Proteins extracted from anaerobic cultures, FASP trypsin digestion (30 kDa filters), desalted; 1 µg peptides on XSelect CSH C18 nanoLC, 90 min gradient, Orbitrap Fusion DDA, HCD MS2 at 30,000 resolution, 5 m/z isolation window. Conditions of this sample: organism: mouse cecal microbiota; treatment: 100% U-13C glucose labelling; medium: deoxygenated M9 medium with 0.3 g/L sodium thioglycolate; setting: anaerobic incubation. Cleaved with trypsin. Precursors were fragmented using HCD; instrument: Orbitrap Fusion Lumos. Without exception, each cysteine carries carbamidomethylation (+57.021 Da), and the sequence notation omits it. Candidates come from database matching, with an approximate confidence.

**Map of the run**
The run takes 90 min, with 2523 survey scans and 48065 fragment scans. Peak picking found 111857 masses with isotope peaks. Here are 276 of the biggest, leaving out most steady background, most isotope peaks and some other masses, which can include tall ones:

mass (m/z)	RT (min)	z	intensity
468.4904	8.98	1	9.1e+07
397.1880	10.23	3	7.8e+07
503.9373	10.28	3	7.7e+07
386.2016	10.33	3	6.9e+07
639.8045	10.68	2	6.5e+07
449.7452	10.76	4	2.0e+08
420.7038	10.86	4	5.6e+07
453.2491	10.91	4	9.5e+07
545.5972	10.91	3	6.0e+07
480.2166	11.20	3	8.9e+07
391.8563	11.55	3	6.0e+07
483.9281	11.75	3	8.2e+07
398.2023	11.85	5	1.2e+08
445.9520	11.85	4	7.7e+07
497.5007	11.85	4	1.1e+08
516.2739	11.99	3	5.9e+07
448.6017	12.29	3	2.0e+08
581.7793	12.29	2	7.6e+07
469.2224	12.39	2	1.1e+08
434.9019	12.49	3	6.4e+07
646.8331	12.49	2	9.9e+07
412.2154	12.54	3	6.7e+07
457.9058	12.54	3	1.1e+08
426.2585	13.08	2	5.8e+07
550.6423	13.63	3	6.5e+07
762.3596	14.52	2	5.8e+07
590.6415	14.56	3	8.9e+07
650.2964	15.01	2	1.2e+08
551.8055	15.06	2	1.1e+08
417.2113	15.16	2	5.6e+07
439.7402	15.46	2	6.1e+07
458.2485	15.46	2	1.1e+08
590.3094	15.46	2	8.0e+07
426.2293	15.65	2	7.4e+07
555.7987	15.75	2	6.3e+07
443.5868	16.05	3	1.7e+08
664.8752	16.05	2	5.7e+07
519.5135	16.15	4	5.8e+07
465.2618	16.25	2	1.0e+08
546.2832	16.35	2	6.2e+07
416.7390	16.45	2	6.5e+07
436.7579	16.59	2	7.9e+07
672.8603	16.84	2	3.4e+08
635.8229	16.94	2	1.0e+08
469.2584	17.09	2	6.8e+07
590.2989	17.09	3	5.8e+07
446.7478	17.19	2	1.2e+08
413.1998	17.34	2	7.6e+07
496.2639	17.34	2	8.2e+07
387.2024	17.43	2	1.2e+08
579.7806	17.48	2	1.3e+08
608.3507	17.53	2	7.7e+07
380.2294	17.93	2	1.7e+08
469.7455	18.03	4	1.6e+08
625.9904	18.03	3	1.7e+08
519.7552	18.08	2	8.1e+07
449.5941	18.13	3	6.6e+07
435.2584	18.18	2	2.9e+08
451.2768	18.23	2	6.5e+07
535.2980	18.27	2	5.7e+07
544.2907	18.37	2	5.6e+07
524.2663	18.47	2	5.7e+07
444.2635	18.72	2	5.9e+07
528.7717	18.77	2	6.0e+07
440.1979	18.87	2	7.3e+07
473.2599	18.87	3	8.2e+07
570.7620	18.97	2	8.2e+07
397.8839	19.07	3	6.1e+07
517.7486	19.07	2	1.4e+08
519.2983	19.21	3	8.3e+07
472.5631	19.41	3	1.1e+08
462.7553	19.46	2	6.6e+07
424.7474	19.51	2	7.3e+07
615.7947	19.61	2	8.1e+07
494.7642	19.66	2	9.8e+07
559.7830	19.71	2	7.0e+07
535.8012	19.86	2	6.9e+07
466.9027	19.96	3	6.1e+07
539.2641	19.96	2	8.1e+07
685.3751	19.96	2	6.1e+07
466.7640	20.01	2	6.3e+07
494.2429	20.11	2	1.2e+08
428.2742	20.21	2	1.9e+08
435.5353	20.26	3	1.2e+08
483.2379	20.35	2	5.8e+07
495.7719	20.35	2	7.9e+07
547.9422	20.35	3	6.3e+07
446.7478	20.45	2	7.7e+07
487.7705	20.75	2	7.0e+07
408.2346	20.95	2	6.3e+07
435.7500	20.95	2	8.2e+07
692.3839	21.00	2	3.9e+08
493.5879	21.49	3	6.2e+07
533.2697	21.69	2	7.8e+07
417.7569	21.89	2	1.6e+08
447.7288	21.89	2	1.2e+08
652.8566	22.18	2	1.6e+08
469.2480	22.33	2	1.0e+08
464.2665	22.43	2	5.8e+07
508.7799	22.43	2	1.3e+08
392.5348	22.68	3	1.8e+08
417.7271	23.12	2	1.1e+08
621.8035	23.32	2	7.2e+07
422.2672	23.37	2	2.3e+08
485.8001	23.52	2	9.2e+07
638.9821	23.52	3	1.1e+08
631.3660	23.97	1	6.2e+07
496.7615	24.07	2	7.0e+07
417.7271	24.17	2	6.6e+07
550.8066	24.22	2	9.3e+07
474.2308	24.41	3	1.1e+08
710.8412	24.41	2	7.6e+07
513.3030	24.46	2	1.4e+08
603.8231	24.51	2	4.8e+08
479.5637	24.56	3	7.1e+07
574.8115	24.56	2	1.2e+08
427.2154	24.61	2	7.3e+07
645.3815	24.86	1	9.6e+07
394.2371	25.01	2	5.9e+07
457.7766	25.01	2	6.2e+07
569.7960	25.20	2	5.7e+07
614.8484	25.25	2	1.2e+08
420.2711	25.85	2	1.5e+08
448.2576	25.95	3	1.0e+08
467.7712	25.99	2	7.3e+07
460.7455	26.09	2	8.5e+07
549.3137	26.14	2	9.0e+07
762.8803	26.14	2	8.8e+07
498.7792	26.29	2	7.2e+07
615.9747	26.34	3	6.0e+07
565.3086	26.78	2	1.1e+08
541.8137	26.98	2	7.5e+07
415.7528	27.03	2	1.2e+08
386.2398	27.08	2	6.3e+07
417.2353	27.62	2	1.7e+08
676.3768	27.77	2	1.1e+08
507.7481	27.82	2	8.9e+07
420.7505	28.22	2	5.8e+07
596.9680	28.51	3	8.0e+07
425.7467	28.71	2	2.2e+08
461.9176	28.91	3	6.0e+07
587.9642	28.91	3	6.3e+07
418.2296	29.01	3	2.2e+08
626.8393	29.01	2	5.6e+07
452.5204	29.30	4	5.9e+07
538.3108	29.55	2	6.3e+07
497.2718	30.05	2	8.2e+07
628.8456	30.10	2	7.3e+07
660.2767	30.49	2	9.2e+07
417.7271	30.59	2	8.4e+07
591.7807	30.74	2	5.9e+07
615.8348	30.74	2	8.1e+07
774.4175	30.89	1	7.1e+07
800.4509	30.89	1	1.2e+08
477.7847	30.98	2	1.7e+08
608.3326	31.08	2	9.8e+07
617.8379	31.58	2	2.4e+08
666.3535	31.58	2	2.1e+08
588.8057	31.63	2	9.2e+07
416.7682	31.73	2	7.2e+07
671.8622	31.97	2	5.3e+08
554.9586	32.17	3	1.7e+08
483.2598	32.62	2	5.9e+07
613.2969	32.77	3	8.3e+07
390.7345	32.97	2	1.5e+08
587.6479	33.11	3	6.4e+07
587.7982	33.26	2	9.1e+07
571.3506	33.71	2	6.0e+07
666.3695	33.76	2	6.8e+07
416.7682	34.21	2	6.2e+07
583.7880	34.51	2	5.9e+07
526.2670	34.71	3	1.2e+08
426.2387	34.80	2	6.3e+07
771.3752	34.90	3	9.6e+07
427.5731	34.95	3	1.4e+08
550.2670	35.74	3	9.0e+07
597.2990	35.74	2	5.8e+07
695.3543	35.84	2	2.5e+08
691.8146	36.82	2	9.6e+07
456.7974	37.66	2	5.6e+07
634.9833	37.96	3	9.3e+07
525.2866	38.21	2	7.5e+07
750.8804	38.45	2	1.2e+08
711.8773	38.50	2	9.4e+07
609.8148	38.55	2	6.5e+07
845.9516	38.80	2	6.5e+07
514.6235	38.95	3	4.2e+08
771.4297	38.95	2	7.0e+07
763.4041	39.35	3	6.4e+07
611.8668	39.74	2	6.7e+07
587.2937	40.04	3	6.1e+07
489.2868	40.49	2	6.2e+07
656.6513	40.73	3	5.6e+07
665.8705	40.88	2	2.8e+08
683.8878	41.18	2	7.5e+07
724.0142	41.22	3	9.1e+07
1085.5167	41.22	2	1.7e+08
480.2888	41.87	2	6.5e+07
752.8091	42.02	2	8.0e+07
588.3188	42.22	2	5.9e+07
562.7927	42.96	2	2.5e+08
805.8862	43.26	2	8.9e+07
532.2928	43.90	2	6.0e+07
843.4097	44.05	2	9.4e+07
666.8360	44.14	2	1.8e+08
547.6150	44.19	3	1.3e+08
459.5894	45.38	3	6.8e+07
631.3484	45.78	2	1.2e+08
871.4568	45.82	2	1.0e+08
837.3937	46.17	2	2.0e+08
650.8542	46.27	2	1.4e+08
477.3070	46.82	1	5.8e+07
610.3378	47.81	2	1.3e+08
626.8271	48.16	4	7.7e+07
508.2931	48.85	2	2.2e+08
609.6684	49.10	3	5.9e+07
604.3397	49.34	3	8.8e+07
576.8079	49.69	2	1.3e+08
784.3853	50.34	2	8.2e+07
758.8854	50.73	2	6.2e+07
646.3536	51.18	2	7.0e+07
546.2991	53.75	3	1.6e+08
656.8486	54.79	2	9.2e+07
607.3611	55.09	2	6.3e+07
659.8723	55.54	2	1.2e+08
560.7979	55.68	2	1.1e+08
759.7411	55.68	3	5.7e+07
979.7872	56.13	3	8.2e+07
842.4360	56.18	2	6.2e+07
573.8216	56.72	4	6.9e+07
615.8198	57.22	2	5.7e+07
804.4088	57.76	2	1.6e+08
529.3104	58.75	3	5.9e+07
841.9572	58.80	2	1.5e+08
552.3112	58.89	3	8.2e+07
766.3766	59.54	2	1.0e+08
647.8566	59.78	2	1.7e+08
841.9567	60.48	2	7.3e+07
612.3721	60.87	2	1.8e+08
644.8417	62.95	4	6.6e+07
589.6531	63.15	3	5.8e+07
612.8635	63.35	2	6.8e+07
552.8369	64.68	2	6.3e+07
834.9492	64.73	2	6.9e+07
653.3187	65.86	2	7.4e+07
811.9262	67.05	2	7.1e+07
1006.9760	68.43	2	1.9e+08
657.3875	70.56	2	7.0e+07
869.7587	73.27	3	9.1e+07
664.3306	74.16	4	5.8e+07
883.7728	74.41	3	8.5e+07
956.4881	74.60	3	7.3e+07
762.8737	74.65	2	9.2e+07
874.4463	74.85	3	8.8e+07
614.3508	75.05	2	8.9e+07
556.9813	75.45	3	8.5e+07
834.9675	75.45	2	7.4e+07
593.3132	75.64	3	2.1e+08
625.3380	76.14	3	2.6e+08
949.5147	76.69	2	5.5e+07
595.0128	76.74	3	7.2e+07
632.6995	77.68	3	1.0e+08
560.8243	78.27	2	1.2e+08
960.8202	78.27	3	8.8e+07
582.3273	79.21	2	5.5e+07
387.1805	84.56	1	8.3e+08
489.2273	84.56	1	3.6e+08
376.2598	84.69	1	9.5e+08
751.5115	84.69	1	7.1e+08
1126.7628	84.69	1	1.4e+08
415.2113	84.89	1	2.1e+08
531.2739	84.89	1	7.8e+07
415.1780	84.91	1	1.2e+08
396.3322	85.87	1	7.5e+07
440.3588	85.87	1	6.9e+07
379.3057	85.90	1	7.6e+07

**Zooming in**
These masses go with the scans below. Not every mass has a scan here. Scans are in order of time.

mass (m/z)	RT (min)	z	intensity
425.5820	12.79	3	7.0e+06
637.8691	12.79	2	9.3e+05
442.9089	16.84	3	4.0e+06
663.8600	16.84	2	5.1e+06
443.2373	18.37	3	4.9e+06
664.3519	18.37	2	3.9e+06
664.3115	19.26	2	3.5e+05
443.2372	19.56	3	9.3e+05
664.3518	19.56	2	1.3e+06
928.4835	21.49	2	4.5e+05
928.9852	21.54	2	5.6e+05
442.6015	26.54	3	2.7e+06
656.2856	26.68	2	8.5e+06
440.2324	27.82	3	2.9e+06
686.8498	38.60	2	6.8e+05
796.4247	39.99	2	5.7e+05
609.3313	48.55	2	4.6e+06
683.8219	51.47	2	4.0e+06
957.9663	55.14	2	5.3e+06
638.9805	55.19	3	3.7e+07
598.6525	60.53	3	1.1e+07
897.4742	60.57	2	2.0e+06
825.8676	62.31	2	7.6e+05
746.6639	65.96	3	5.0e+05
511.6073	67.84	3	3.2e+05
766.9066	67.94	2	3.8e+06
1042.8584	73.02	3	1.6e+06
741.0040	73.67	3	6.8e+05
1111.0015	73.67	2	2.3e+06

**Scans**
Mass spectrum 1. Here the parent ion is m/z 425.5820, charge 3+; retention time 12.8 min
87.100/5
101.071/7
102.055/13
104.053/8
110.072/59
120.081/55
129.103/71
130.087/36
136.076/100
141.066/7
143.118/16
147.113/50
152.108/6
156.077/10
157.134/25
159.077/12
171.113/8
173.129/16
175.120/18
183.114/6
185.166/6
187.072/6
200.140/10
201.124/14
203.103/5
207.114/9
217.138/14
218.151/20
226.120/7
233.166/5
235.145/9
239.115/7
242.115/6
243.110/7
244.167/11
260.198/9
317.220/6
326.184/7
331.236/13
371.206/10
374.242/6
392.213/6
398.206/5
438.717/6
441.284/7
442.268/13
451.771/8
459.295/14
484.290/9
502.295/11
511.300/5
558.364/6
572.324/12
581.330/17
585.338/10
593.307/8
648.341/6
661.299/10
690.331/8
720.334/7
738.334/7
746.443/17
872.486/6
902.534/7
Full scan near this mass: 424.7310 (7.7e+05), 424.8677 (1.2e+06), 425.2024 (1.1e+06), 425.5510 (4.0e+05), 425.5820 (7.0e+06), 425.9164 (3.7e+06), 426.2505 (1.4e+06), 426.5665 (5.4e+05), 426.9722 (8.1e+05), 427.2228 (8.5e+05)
Fragment ions:
y1 +K	147.113
y2 +A	218.151
y3 +L	331.236
y7	746.443
y9 +GV	902.534
y9²⁺	451.771
y10²⁺ +T	502.295
y12²⁺ +GT	581.330
b2 +LG	171.113
y1-H2O	129.103
y1-NH3	130.087
y2-H2O	200.140
y2-NH3	201.124
y4-H2O	442.268
y12-H2O²⁺	572.324
a2	143.118
a3	244.167
immonium E	102.055
Sequence: LGTTGVGKTELAK
Posterior probability: 0.99

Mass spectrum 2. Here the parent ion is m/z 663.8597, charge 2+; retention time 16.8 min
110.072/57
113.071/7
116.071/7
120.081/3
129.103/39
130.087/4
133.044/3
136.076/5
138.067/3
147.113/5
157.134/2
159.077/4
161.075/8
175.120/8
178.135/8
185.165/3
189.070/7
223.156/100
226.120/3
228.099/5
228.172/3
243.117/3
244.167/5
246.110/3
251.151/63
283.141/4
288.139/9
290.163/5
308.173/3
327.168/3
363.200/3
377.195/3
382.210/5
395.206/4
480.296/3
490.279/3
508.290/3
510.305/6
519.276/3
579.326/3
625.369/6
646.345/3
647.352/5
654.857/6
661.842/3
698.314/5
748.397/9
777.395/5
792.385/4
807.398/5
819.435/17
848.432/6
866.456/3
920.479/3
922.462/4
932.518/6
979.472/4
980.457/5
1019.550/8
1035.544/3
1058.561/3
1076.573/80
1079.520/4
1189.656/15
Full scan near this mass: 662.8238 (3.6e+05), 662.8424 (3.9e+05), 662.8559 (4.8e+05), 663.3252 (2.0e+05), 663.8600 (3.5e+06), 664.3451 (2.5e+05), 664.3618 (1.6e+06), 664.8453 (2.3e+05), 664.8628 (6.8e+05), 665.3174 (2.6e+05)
Fragment ions:
y1 +R	175.120
y3 +TS	363.200
y6 +NGI	647.352
y7 +T	748.397
y8 +A	819.435
y9 +L	932.518
y10 +S	1019.550
y11 +G	1076.573
y12 +I	1189.656
b2 +HI	251.151
b3 +G	308.173
b4 +S	395.206
b5 +L	508.290
b6 +A	579.326
y11-H2O	1058.561
b4-H2O	377.195
b5-H2O	490.279
b8-NH3	777.395
a2	223.156
a5	480.296
prec-H2O²⁺	654.857
immonium H	110.072
Sequence: HIGSLATNGITSR
Posterior probability: 0.99

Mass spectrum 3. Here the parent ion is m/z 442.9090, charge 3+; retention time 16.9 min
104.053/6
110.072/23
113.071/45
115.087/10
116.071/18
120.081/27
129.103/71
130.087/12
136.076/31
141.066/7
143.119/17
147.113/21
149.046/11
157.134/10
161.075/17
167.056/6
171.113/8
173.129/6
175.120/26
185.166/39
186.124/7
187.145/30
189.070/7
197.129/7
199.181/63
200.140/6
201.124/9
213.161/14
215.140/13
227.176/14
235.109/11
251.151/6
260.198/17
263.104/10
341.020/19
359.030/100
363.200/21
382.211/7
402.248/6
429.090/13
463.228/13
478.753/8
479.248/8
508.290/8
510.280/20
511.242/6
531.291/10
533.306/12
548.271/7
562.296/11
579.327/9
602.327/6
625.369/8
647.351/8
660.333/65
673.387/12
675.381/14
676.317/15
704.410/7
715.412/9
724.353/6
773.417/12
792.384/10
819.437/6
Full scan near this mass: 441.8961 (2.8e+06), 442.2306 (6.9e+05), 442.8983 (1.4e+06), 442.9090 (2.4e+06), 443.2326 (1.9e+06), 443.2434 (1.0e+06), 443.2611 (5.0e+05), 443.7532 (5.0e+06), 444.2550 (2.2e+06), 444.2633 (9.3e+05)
The same neutral mass as scan 2, in a different charge state and at about the same time. The peaks in common include scan 2's b2, b5, b6, y1, y3, y6 and y8.
Fragment ions:
y1 +R	175.120
y3 +TS	363.200
y5 +GI	533.306
y6 +N	647.351
y8 +AT	819.437
y10²⁺ +SL	510.280
b2 +HI	251.151
b5 +GSL	508.290
b6 +A	579.327
immonium H	110.072
Sequence: HIGSLATNGITSR
Posterior probability: 0.90

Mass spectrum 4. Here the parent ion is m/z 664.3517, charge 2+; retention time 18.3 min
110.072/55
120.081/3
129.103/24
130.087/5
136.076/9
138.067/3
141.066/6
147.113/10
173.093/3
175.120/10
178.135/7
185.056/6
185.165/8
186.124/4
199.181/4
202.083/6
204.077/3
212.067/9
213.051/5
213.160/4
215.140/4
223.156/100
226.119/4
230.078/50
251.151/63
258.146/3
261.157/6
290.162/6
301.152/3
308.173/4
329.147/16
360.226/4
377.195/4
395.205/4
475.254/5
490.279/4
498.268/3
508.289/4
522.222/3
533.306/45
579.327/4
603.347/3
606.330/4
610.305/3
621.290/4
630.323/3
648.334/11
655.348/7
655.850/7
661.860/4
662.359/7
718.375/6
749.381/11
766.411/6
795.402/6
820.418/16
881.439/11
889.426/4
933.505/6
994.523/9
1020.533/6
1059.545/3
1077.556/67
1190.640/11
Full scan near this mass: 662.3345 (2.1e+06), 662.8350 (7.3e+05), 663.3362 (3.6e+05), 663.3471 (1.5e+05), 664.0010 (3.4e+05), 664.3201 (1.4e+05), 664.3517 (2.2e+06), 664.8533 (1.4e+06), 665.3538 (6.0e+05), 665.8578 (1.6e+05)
Against scan 3, the neutral mass is about 0.98 Da heavier. Recurring here: scan 3's b2, b5, b6, y1 and y5. Moved by the same mass: that scan's y6 to 648.334, y8 to 820.418.
Fragment ions:
y1 +R	175.120
y5	533.306
y6 +N[+0.9840]	648.334
y7 +T	749.381
y8 +A	820.418
y9 +L	933.505
y10 +S	1020.533
y11 +G	1077.556
y12 +I	1190.640
b2 +HI	251.151
b3 +G	308.173
b4 +S	395.205
b5 +L	508.289
b6 +A	579.327
b8 +TN[+0.9840]	795.402
y6-H2O	630.323
y11-H2O	1059.545
b4-H2O	377.195
b5-H2O	490.279
b7-H2O	662.359
a2	223.156
prec-H2O²⁺	655.348
int(AT)	173.093
int(IT)	215.140
int(IGS)	258.146
immonium H	110.072
prec-H2O²⁺+i	655.850
Sequence: HIGSLATN[+0.9840]GITSR
Posterior probability: 0.99

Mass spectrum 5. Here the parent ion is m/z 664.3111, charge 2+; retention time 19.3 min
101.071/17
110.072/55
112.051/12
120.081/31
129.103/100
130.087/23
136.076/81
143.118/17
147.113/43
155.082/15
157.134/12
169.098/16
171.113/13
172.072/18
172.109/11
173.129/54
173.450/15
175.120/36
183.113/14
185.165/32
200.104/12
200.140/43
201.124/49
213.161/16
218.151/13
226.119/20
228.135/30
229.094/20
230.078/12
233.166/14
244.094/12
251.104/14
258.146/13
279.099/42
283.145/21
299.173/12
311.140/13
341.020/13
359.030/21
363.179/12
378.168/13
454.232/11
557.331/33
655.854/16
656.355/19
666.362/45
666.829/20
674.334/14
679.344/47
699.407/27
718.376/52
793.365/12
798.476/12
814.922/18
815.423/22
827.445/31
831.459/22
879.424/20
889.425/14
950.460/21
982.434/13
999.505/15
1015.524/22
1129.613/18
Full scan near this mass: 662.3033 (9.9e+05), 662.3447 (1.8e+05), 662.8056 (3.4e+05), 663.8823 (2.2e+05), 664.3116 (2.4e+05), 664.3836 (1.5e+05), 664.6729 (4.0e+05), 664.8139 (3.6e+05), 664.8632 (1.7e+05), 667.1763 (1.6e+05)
Fragment ions:
y1 +K	147.113
y4 +YSG	454.232
y6 +PQ	679.344
y8 +AE	879.424
y9 +A	950.460
b2 +YD	279.099
b3 +V	378.168
y1-H2O	129.103
y1-NH3	130.087
a2	251.104
immonium Q	101.071
immonium Y	136.076
Sequence: YDVAAEPQYSGK
Posterior probability: 0.99

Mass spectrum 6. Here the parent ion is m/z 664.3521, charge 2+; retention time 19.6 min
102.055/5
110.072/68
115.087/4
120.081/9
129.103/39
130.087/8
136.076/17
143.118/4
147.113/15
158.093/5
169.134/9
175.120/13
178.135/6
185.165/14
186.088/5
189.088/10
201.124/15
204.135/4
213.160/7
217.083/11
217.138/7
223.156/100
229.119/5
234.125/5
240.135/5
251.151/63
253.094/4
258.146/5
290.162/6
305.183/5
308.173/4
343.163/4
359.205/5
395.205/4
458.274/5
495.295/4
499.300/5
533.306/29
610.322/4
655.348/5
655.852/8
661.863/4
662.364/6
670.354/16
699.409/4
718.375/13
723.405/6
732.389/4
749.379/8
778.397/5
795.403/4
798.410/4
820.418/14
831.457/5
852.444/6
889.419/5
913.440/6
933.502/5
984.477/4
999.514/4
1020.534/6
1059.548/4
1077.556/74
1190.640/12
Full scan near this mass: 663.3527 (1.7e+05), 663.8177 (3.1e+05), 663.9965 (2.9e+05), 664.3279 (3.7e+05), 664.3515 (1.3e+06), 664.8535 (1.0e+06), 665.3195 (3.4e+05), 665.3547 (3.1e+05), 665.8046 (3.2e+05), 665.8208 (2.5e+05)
Same precursor as scan 4. The peaks in common include that scan's y1, y5, y7, y8, y9, y10, y11 and y12.
Fragment ions:
y1 +R	175.120
y5	533.306
y7 +TN[+0.9840]	749.379
y8 +A	820.418
y9 +L	933.502
y10 +S	1020.534
y11 +G	1077.556
y12 +I	1190.640
b2 +HI	251.151
b3 +G	308.173
b4 +S	395.205
b8	795.403
y1-NH3	158.093
y4-H2O	458.274
y11-H2O	1059.548
b7-H2O	662.364
a2	223.156
prec-H2O²⁺	655.348
int(TS)	189.088
int(SL)	201.124
int(TN[+0.9840])	217.083
int(IGS-H2O)	240.135
int(IGS)	258.146
immonium H	110.072
prec-H2O²⁺+i	655.852
Sequence: HIGSLATN[+0.9840]GITSR
Posterior probability: 0.99

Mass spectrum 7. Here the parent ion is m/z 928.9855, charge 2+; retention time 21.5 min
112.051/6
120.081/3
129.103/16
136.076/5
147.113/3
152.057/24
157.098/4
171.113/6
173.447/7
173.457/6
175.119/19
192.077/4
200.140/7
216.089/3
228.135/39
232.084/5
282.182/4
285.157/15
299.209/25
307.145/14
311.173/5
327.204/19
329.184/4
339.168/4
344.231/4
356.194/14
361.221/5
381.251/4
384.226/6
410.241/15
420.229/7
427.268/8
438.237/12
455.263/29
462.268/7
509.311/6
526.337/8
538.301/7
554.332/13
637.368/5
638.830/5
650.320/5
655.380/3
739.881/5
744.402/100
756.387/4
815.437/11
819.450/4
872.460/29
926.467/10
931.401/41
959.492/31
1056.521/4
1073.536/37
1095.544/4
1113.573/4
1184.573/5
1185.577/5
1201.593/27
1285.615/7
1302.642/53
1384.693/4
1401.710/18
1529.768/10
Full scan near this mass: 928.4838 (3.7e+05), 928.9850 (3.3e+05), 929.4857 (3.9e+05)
Fragment ions:
y1 +R	175.119
y3 +SV	361.221
y4 +T	462.268
y8	744.402
y9 +A	815.437
y10 +G	872.460
y11 +S	959.492
y12 +N	1073.536
y13 +Q	1201.593
y14 +T	1302.642
y15 +V	1401.710
y16 +Q	1529.768
b2 +VA	171.113
b3 +G	228.135
b4 +V	327.204
b5 +Q	455.263
b6 +V	554.332
b7 +T	655.380
y13-NH3	1184.573
y14-NH3	1285.615
y15-NH3	1384.693
y16-H2O²⁺	756.387
b5-NH3	438.237
b7-H2O	637.368
b12-NH3	1095.544
a3	200.140
a4	299.209
a5	427.268
a6	526.337
int(GV-CO)	129.103
int(GV)	157.098
int(GVQ)	285.157
int(QVT-H2O)	311.173
int(QVT)	329.184
int(AGVQ)	356.194
int(GVQV)	384.226
y13-NH3+i	1185.577
Sequence: VAGVQVTQNSGAPGGATSVR via the M+1 peak
Posterior probability: 0.99

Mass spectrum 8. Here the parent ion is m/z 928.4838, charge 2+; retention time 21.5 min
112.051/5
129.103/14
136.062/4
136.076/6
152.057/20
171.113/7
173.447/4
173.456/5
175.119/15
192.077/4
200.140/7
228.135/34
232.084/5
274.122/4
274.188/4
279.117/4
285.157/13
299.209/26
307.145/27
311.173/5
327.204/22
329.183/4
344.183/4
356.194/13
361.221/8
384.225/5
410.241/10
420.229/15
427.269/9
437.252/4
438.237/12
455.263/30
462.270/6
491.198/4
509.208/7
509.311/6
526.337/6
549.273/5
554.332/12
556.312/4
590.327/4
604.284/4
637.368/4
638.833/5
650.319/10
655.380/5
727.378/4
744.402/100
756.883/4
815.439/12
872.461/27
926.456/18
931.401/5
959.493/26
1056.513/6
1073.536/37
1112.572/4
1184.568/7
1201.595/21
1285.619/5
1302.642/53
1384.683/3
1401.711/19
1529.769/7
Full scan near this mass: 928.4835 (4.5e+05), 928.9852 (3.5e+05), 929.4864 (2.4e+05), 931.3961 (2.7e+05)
Fragment ions:
y1 +R	175.119
y2 +V	274.188
y3 +S	361.221
y4 +T	462.270
y6 +GA	590.327
y8 +PG	744.402
y9 +A	815.439
y10 +G	872.461
y11 +S	959.493
y12 +N	1073.536
y13 +Q	1201.595
y14 +T	1302.642
y15 +V	1401.711
y16 +Q	1529.769
b2 +VA	171.113
b3 +G	228.135
b4 +V	327.204
b5 +Q	455.263
b6 +V	554.332
b7 +T	655.380
b12	1112.572
y8-NH3	727.378
y12-NH3	1056.513
y13-NH3	1184.568
y14-NH3	1285.619
y15-NH3	1384.683
y16-NH3²⁺	756.883
b5-H2O	437.252
b5-NH3	438.237
b7-H2O	637.368
a3	200.140
a4	299.209
a5	427.269
a6	526.337
int(GVQ)	285.157
int(QVT-H2O)	311.173
int(QVT)	329.183
int(AGVQ)	356.194
int(GVQV)	384.225
Sequence: VAGVQVTQNSGAPGGATSVR
Posterior probability: 0.99

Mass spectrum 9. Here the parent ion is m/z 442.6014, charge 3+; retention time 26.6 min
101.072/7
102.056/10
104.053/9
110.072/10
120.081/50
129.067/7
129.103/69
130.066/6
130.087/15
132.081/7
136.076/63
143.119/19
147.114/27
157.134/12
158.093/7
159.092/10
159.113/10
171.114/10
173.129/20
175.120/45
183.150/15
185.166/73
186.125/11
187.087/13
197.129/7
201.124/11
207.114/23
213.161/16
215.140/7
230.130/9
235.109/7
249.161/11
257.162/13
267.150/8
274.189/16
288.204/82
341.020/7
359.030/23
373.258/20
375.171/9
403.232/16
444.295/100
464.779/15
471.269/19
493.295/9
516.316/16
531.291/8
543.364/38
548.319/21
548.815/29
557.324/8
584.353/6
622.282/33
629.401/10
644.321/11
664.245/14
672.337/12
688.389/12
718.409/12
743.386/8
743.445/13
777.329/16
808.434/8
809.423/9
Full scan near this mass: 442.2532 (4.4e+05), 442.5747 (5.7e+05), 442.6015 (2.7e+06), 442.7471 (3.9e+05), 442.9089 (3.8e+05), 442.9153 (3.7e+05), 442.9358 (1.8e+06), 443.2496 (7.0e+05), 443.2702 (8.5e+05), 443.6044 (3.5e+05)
Fragment ions:
y1 +R	175.120
y2 +L	288.204
y3 +D	403.232
y4 +I	516.316
y5 +I	629.401
y6 +N	743.445
y8²⁺ +GK	464.779
y9²⁺ +G	493.295
y10²⁺ +Q	557.324
b2 +VI	213.161
y1-NH3	158.093
y10-H2O²⁺	548.319
y10-NH3²⁺	548.815
a2	185.166
immonium Q	101.072
Sequence: VIQGGKNIIDLR
Posterior probability: 0.99

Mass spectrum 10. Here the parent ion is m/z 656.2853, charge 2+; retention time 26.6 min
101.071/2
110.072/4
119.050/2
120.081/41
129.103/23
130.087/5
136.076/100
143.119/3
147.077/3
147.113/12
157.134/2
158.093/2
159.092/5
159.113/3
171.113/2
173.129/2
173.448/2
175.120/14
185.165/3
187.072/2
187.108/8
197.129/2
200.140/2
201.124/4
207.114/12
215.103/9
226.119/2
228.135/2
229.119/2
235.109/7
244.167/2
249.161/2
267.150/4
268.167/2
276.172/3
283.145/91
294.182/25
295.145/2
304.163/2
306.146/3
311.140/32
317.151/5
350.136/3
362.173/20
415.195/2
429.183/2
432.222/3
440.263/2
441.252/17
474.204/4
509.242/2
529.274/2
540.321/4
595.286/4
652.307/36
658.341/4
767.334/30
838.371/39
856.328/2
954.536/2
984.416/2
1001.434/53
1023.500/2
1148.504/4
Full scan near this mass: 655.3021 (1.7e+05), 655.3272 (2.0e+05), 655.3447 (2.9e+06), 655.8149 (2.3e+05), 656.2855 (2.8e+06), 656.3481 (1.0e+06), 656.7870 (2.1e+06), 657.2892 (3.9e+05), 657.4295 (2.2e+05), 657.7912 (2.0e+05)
Fragment ions:
y1 +R	175.120
y2 +E	304.163
y3 +Q	432.222
y4 +Y	595.286
y5 +G	652.307
y6 +D	767.334
y7 +A	838.371
y8 +Y	1001.434
y9 +F	1148.504
b2 +YF	311.140
b3 +Y	474.204
y1-NH3	158.093
y3-NH3	415.195
y8-NH3	984.416
a2	283.145
int(AD)	187.072
int(YA-CO)	207.114
int(YA)	235.109
int(YAD)	350.136
immonium Q	101.071
immonium F	120.081
immonium Y	136.076
Sequence: YFYADGYQER
Posterior probability: 0.99

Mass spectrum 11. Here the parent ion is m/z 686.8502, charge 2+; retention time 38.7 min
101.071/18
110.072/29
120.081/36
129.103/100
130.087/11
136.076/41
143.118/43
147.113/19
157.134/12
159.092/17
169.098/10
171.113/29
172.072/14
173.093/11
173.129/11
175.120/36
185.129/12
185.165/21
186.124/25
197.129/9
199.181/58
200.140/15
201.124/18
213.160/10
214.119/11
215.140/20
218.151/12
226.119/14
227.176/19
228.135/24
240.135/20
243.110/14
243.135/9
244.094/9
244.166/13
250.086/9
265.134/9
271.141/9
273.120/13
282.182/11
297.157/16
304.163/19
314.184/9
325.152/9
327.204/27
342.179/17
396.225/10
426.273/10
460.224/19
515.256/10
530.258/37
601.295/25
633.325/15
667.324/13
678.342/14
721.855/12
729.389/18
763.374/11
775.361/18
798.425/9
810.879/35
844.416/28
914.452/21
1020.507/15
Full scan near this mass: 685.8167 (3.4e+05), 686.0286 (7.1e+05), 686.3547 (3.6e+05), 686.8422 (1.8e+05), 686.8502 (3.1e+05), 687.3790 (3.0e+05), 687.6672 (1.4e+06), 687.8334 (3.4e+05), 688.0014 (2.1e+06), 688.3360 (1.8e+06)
Fragment ions: no assignments
Sequence: no confident match

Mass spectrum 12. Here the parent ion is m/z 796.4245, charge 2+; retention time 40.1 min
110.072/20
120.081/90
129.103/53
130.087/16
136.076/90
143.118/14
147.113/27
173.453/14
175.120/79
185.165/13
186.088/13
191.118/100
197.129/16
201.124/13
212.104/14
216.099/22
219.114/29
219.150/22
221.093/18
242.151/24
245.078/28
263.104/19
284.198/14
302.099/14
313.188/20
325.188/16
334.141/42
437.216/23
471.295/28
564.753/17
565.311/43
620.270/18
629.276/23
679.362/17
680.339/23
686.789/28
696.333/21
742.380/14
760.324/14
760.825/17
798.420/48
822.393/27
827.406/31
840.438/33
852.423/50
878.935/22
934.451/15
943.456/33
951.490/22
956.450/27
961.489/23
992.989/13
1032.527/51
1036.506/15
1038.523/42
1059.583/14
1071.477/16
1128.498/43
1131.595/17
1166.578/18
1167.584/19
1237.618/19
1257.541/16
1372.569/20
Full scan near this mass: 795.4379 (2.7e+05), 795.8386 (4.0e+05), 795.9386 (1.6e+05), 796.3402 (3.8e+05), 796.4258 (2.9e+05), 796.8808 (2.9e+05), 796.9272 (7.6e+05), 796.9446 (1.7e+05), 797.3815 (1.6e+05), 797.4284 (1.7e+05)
Fragment ions:
y1 +R	175.120
y6	696.333
y8 +GV	852.423
y9 +V	951.490
y10 +S	1038.523
y11 +Q	1166.578
y12 +A	1237.618
b3 +LGI	284.198
a2	143.118
int(GIA)	242.151
int(GIAA)	313.188
immonium Y	136.076
y11+i	1167.584
Sequence: LGIAAQSVGVSEAAYR
Posterior probability: 0.99

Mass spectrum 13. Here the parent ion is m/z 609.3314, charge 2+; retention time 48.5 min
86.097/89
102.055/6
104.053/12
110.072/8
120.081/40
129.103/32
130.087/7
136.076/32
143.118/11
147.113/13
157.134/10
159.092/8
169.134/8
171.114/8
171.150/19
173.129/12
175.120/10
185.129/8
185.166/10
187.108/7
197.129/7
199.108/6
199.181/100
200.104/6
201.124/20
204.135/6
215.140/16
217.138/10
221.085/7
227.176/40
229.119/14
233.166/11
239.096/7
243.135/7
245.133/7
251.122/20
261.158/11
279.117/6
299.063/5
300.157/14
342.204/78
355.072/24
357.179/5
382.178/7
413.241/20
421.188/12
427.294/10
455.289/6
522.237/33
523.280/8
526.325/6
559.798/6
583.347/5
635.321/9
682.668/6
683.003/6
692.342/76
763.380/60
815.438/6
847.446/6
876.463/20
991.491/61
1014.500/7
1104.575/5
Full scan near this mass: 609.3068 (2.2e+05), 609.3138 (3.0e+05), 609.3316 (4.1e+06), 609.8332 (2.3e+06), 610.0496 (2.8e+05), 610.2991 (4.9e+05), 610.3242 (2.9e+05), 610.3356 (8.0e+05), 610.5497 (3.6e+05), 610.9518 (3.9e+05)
Fragment ions:
y1 +K	147.113
y2 +N	261.158
y3 +C	421.188
y4 +T	522.237
y5 +I	635.321
y6 +G	692.342
y7 +A	763.380
y8 +L	876.463
y9 +D	991.491
y10 +L	1104.575
b2 +LL	227.176
b3 +D	342.204
b4 +L	455.289
b5 +A	526.325
b6 +G	583.347
y1-H2O	129.103
y1-NH3	130.087
a2	199.181
a4	427.294
int(GI-CO)	143.118
int(LA-CO)	157.134
int(GI)	171.114
int(LA)	185.129
int(IT-H2O)	197.129
int(LD-CO)	201.124
int(IT)	215.140
int(LD)	229.119
int(DLA)	300.157
int(DLAG)	357.179
int(LDLA)	413.241
immonium L/I	86.097
Sequence: LLDLAGITCNK
Posterior probability: 0.99

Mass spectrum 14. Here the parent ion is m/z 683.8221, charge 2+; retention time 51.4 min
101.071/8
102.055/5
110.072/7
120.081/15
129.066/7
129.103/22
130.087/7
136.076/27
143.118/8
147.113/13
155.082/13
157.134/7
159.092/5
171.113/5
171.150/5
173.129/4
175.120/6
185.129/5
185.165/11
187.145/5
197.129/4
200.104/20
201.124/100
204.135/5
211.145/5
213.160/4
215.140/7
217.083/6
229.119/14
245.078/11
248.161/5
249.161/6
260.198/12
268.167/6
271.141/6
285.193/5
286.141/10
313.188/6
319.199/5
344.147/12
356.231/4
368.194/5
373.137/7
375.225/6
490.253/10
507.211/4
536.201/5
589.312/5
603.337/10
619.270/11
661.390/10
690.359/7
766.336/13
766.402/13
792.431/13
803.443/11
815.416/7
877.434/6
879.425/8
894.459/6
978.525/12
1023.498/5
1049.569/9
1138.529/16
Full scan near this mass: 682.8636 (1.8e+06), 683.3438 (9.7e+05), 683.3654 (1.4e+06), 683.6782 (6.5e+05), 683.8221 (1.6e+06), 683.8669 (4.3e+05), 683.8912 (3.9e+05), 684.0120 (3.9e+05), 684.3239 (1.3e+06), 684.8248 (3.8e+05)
Fragment ions:
y1 +K	147.113
y2 +I	260.198
y3 +D	375.225
y4 +D	490.253
y5 +L	603.337
y6 +Y	766.402
y7 +Q	894.459
y8 +E	1023.498
y9 +D	1138.529
b2 +DI	229.119
b3 +D	344.147
y1-H2O	129.103
y1-NH3	130.087
y7-NH3	877.434
a2	201.124
int(DE-CO)	217.083
int(DE)	245.078
int(DEQ)	373.137
int(YLDD)	507.211
int(DEQY)	536.201
immonium Q	101.071
immonium E	102.055
immonium Y	136.076
Sequence: DIDEQYLDDIK
Posterior probability: 0.99
Probable co-eluting peptide: VADYIITGQWAK (2+), giving b2 171.113, b3 286.141, y5 589.312, y6 690.359, y7 803.443

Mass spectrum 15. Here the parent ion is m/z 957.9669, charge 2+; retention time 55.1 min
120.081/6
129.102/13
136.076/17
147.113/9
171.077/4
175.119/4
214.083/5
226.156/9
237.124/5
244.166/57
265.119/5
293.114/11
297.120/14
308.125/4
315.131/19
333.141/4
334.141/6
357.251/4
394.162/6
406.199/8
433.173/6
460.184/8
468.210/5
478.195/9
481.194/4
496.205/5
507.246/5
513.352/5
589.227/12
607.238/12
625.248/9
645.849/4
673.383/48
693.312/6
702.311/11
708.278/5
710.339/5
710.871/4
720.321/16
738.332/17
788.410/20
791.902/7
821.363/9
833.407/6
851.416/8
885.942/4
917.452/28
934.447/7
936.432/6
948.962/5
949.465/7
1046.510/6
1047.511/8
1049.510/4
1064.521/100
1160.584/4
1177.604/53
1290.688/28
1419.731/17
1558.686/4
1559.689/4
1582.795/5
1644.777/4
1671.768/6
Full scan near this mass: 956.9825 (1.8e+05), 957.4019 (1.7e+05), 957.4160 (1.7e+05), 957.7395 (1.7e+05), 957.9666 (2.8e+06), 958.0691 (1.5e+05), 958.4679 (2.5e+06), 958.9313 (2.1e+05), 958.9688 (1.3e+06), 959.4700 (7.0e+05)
Fragment ions:
y1 +K	147.113
y2 +P	244.166
y3 +I	357.251
y4 +R	513.352
y5 +C	673.383
y6 +D	788.410
y7 +E	917.452
y8 +F	1064.521
y9 +I	1177.604
y10 +L	1290.688
y10²⁺	645.849
y11 +E	1419.731
y12 +Y	1582.795
y12²⁺	791.902
y14²⁺ +ST	885.942
b4	333.141
b5 +Y	496.205
b6 +E	625.248
b7 +L	738.332
b8 +I	851.416
b13	1558.686
b14 +I	1671.768
y1-H2O	129.102
y2-H2O	226.156
y8-H2O	1046.510
y9-NH3	1160.584
b3-H2O	214.083
b4-H2O	315.131
b5-H2O	478.195
b6-H2O	607.238
b7-H2O	720.321
b8-H2O	833.407
a5	468.210
a7	710.339
prec-H2O²⁺	948.962
int(TY-CO)	237.124
int(TY)	265.119
int(YE)	293.114
int(TYE)	394.162
int(YEL)	406.199
int(STYE)	481.194
int(TYEL)	507.246
immonium F	120.081
immonium Y	136.076
prec-H2O²⁺+i	949.465
b13+i	1559.689
Sequence: GSSTYELIFEDCRIPK
Posterior probability: 0.99

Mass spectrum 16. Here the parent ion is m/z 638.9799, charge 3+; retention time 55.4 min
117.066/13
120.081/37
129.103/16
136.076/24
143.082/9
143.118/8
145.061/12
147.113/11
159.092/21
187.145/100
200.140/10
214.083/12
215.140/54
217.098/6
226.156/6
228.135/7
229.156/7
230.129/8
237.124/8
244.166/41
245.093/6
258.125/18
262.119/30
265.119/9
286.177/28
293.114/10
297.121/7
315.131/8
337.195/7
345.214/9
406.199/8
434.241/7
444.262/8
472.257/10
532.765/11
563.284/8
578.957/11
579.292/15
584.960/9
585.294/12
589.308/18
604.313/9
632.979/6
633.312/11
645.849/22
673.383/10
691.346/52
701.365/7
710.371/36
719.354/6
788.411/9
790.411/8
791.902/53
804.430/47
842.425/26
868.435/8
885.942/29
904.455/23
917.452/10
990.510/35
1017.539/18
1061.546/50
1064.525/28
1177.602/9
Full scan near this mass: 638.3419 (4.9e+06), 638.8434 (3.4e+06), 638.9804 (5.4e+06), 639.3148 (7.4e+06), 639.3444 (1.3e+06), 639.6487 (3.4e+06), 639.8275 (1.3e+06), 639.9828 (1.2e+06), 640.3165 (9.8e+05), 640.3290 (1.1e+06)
The same neutral mass as scan 15, in a different charge state and at about the same time. Shared peaks include that scan's y5, y6, y7, y8, y9, y10²⁺, y12²⁺ and y14²⁺.
Fragment ions:
y1 +K	147.113
y2 +P	244.166
y5 +CRI	673.383
y5²⁺	337.195
y6 +D	788.411
y7 +E	917.452
y8 +F	1064.525
y8²⁺	532.765
y9 +I	1177.602
y9²⁺	589.308
y10²⁺ +L	645.849
y11²⁺ +E	710.371
y12²⁺ +Y	791.902
y13²⁺ +T	842.425
y14²⁺ +S	885.942
b2 +GS	145.061
y1-H2O	129.103
y2-H2O	226.156
y11-H2O²⁺	701.365
b3-H2O	214.083
b4-H2O	315.131
a2	117.066
prec-H2O³⁺	632.979
prec-NH3³⁺	633.312
int(YEL)	406.199
immonium F	120.081
immonium Y	136.076
Sequence: GSSTYELIFEDCRIPK
Posterior probability: 0.99
Probable co-eluting peptide: TLAWLSMQTPK (2+), giving b2 215.140, b3 286.177, y3 345.214, b4 472.257, y5 604.313, y6 691.346, y7 804.430, y8 990.510, y9 1061.546

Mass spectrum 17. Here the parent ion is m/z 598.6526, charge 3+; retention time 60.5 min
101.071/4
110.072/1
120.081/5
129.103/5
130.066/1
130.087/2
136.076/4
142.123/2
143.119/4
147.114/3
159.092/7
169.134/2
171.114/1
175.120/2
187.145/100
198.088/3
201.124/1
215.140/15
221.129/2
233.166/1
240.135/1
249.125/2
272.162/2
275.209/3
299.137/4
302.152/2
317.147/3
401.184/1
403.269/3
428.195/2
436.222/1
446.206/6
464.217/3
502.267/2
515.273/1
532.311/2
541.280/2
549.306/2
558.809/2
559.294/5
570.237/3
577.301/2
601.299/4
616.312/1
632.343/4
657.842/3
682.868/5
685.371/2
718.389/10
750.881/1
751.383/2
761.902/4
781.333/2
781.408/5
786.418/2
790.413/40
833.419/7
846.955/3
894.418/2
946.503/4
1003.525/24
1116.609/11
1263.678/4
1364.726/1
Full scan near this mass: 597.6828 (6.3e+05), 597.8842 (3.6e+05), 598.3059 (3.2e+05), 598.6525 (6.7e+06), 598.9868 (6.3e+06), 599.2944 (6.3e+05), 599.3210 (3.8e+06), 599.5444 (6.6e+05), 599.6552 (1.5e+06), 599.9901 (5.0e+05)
Fragment ions:
y1 +K	147.114
y2 +K	275.209
y3 +Q	403.269
y4 +E	532.311
y5 +W	718.389
y6 +D	833.419
y7 +L	946.503
y8 +G	1003.525
y8²⁺	502.267
y9 +L	1116.609
y9²⁺	558.809
y10 +F	1263.678
y10²⁺	632.343
y11 +T	1364.726
y11²⁺	682.868
y13²⁺ +SA	761.902
y14²⁺ +G	790.413
y15²⁺ +L	846.955
b2 +TL	215.140
b3 +G	272.162
y1-H2O	129.103
y1-NH3	130.087
y14-H2O²⁺	781.408
a2	187.145
int(LG-CO)	143.119
int(LG)	171.114
int(TF-CO)	221.129
int(TF)	249.125
int(GSAT)	317.147
immonium Q	101.071
immonium F	120.081
immonium W	159.092
Sequence: TLGSATFLGLDWEQKK
Posterior probability: 0.99
Probable co-eluting peptide: SMHDVPNIWLGDDKTFYVTR (4+), giving y1 175.120, b5 570.237, y5 685.371, b7 781.333, y6 786.418, b8 894.418

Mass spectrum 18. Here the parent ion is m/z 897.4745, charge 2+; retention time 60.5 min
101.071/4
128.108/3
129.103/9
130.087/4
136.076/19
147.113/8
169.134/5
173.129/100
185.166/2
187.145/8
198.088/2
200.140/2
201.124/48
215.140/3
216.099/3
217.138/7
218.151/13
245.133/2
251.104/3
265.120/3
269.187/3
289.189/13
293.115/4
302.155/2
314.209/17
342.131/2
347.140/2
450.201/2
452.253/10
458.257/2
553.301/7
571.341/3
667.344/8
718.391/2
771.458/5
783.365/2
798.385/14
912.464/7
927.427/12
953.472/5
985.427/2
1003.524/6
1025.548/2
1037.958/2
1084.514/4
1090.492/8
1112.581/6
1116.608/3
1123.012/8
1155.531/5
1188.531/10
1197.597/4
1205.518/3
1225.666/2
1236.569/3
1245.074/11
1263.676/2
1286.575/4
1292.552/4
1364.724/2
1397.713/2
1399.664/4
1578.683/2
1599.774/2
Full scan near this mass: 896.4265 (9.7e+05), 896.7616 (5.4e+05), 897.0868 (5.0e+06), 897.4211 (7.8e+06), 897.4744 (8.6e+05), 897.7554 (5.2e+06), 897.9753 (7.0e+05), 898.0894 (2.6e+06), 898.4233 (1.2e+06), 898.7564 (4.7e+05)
Same neutral mass as scan 17, at another charge and at about the same time. Shared peaks include scan 17's b2, y1, y5, y8, y9, y10 and y11.
Fragment ions:
y1 +K	147.113
y5	718.391
y8 +GLD	1003.524
y9 +L	1116.608
y10 +F	1263.676
y11 +T	1364.724
b2 +TL	215.140
y1-H2O	129.103
y1-NH3	130.087
a2	187.145
immonium Q	101.071
Sequence: TLGSATFLGLDWEQKK
Posterior probability: 0.90

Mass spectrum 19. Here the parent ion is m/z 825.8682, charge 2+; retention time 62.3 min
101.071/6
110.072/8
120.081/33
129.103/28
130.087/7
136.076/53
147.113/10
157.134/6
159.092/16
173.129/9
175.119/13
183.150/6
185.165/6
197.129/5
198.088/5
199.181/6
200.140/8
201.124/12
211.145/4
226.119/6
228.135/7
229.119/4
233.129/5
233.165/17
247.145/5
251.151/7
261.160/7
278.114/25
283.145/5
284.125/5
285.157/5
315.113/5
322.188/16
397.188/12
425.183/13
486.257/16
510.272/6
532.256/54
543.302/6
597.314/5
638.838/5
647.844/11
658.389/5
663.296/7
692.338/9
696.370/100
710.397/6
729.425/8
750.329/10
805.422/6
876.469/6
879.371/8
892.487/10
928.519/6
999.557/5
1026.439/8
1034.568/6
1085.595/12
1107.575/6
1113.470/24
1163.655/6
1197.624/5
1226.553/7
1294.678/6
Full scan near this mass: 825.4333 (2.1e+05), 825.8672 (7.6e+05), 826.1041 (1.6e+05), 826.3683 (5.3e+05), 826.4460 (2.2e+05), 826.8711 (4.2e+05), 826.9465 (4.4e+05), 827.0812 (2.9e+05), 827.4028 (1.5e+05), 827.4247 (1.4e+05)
Fragment ions:
y1 +K	147.113
y5	532.256
y6 +M	663.296
y7 +S	750.329
y8 +E	879.371
y9 +F	1026.439
y10 +S	1113.470
y11 +I	1226.553
b3 +GGY	278.114
b4 +F	425.183
y1-H2O	129.103
y1-NH3	130.087
y2-H2O	200.140
y2-NH3	201.124
a4	397.188
int(PGC)	315.113
immonium F	120.081
immonium Y	136.076
Sequence: GGYFISFESMPGCAK
Posterior probability: 0.99

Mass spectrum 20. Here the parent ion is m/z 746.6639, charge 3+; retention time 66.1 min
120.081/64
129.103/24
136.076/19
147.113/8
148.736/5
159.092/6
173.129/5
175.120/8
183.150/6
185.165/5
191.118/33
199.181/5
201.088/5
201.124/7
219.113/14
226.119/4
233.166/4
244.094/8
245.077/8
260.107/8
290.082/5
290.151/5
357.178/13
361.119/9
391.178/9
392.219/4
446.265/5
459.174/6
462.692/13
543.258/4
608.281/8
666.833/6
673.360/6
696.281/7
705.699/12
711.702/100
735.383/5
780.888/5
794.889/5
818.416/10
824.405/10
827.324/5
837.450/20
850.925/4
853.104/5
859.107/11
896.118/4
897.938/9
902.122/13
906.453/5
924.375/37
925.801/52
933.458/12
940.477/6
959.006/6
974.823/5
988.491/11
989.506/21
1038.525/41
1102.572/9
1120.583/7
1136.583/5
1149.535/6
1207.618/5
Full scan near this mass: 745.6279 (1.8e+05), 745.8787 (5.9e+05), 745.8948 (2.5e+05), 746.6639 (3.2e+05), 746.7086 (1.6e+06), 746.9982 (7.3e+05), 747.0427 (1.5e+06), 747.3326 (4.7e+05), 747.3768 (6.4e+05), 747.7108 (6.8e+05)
Fragment ions:
y1 +R	175.120
y5	696.281
y6 +M	827.324
y7 +P	924.375
y7²⁺	462.692
b6	608.281
b8 +PI	818.416
b11-H2O	1149.535
immonium F	120.081
Sequence: GEHVNAPIFDSFPMTMECR
Posterior probability: 0.90

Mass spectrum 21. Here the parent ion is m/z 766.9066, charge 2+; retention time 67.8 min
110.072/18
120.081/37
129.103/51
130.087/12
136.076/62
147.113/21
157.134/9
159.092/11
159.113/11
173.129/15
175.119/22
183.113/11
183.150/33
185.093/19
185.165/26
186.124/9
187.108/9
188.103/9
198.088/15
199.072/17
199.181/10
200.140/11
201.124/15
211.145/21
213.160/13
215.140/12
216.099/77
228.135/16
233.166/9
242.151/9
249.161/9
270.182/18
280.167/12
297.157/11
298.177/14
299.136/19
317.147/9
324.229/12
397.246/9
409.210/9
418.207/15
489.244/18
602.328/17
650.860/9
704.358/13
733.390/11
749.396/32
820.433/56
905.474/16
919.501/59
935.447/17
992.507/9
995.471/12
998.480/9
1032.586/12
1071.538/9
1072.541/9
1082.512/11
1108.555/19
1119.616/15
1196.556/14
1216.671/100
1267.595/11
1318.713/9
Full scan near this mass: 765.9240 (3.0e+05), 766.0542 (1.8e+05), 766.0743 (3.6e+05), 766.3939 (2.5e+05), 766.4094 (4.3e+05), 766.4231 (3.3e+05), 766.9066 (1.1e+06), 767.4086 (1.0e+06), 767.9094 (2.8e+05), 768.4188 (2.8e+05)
Fragment ions:
y1 +R	175.119
y4 +GGE	418.207
y5 +A	489.244
y6 +I	602.328
y7 +F	749.396
y8 +A	820.433
y9 +V	919.501
y10 +I	1032.586
y11 +S	1119.616
y12 +P	1216.671
b2 +NT	216.099
b3 +T	317.147
b2-H2O	198.088
b2-NH3	199.072
b3-H2O	299.136
a2	188.103
int(SI-CO)	173.129
int(SI-H2O)	183.113
int(PS)	185.093
int(IV-CO)	185.165
int(SI)	201.124
int(IV)	213.160
int(IAG)	242.151
int(PSI-H2O)	280.167
int(PSI)	298.177
int(PSIV)	397.246
immonium F	120.081
Sequence: NTTPSIVAFIAGGER
Posterior probability: 0.99

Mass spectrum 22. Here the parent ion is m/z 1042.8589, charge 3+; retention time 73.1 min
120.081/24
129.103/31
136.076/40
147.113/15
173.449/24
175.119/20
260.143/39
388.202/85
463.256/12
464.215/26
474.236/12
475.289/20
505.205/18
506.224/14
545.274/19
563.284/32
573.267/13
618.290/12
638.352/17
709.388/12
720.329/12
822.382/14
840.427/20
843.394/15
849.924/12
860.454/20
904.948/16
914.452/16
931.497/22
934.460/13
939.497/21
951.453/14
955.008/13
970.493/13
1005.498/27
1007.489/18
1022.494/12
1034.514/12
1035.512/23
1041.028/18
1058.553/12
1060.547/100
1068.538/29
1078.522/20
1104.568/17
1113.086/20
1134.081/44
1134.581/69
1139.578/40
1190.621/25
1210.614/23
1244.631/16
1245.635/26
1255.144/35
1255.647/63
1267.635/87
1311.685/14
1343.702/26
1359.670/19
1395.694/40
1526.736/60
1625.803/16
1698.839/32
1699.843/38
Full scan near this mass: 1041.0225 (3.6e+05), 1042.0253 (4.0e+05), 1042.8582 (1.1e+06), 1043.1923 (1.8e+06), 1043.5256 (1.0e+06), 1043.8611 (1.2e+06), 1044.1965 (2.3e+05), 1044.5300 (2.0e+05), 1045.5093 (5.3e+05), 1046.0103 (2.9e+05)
Fragment ions: no assignments
Sequence: not identified

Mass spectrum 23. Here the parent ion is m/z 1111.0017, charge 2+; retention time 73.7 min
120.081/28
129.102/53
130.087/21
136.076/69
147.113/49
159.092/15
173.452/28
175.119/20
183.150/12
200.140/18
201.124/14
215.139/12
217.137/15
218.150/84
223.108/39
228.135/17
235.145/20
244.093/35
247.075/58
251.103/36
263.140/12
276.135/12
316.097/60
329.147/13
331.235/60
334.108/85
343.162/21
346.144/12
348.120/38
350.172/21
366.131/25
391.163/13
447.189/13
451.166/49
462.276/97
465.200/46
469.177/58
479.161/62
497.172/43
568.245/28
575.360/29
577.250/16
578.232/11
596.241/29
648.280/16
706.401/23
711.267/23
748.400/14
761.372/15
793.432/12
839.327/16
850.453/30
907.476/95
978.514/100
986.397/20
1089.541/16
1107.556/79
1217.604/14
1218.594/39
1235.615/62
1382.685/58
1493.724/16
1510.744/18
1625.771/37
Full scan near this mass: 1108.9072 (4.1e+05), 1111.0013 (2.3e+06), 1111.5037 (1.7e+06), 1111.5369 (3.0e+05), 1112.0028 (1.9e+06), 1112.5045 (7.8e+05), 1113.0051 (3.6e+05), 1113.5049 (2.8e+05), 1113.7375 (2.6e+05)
Fragment ions:
y1 +K	147.113
y2 +A	218.150
y3 +I	331.235
y4 +M	462.276
y5 +I	575.360
y6 +M	706.401
y7 +S	793.432
y8 +G	850.453
y9 +G	907.476
y10 +A	978.514
y11 +E	1107.556
y12 +Q	1235.615
y13 +F	1382.685
y14 +Q	1510.744
y15 +D	1625.771
b2 +MD	247.075
b3 +S	334.108
b4 +Y	497.172
b5 +V	596.241
b6 +D	711.267
b7 +Q	839.327
b8 +F	986.397
y1-H2O	129.102
y1-NH3	130.087
y2-H2O	200.140
y2-NH3	201.124
y11-H2O	1089.541
y12-H2O	1217.604
y12-NH3	1218.594
y14-NH3	1493.724
b3-H2O	316.097
b4-H2O	479.161
b5-H2O	578.232
a4	469.177
a5	568.245
int(SY-CO)	223.108
int(YV-CO)	235.145
int(DQ)	244.093
int(SY)	251.103
int(YV)	263.140
int(QF)	276.135
int(QEA)	329.147
int(VDQ)	343.162
int(DSY-H2O)	348.120
int(SYV)	350.172
int(DSY)	366.131
int(DQF)	391.163
int(DSYV)	465.200
immonium F	120.081
immonium Y	136.076
Sequence: MDSYVDQFQEAGGSMIMIAK
Posterior probability: 0.99

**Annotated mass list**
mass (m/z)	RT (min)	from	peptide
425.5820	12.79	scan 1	LGTTGVGKTELAK
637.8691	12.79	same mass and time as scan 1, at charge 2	LGTTGVGKTELAK
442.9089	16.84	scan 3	HIGSLATNGITSR
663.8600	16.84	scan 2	HIGSLATNGITSR
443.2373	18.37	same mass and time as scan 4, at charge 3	HIGSLATN[+0.9840]GITSR
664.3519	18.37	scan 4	HIGSLATN[+0.9840]GITSR
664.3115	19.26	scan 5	YDVAAEPQYSGK
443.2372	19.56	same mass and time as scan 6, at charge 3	HIGSLATN[+0.9840]GITSR
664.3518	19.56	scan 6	HIGSLATN[+0.9840]GITSR
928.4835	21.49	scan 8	VAGVQVTQNSGAPGGATSVR
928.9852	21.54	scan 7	VAGVQVTQNSGAPGGATSVR via the M+1 peak
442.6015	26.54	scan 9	VIQGGKNIIDLR
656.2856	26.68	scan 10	YFYADGYQER
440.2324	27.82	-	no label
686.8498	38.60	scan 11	no label
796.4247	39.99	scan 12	LGIAAQSVGVSEAAYR
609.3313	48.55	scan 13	LLDLAGITCNK
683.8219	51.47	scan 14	DIDEQYLDDIK
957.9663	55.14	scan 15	GSSTYELIFEDCRIPK
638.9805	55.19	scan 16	GSSTYELIFEDCRIPK
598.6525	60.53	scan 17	TLGSATFLGLDWEQKK
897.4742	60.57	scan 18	TLGSATFLGLDWEQKK
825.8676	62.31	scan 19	GGYFISFESMPGCAK
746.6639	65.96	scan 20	GEHVNAPIFDSFPMTMECR
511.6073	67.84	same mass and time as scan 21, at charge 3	NTTPSIVAFIAGGER
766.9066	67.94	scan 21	NTTPSIVAFIAGGER
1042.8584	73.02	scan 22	no label
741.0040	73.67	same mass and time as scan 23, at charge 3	MDSYVDQFQEAGGSMIMIAK
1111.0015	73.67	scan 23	MDSYVDQFQEAGGSMIMIAK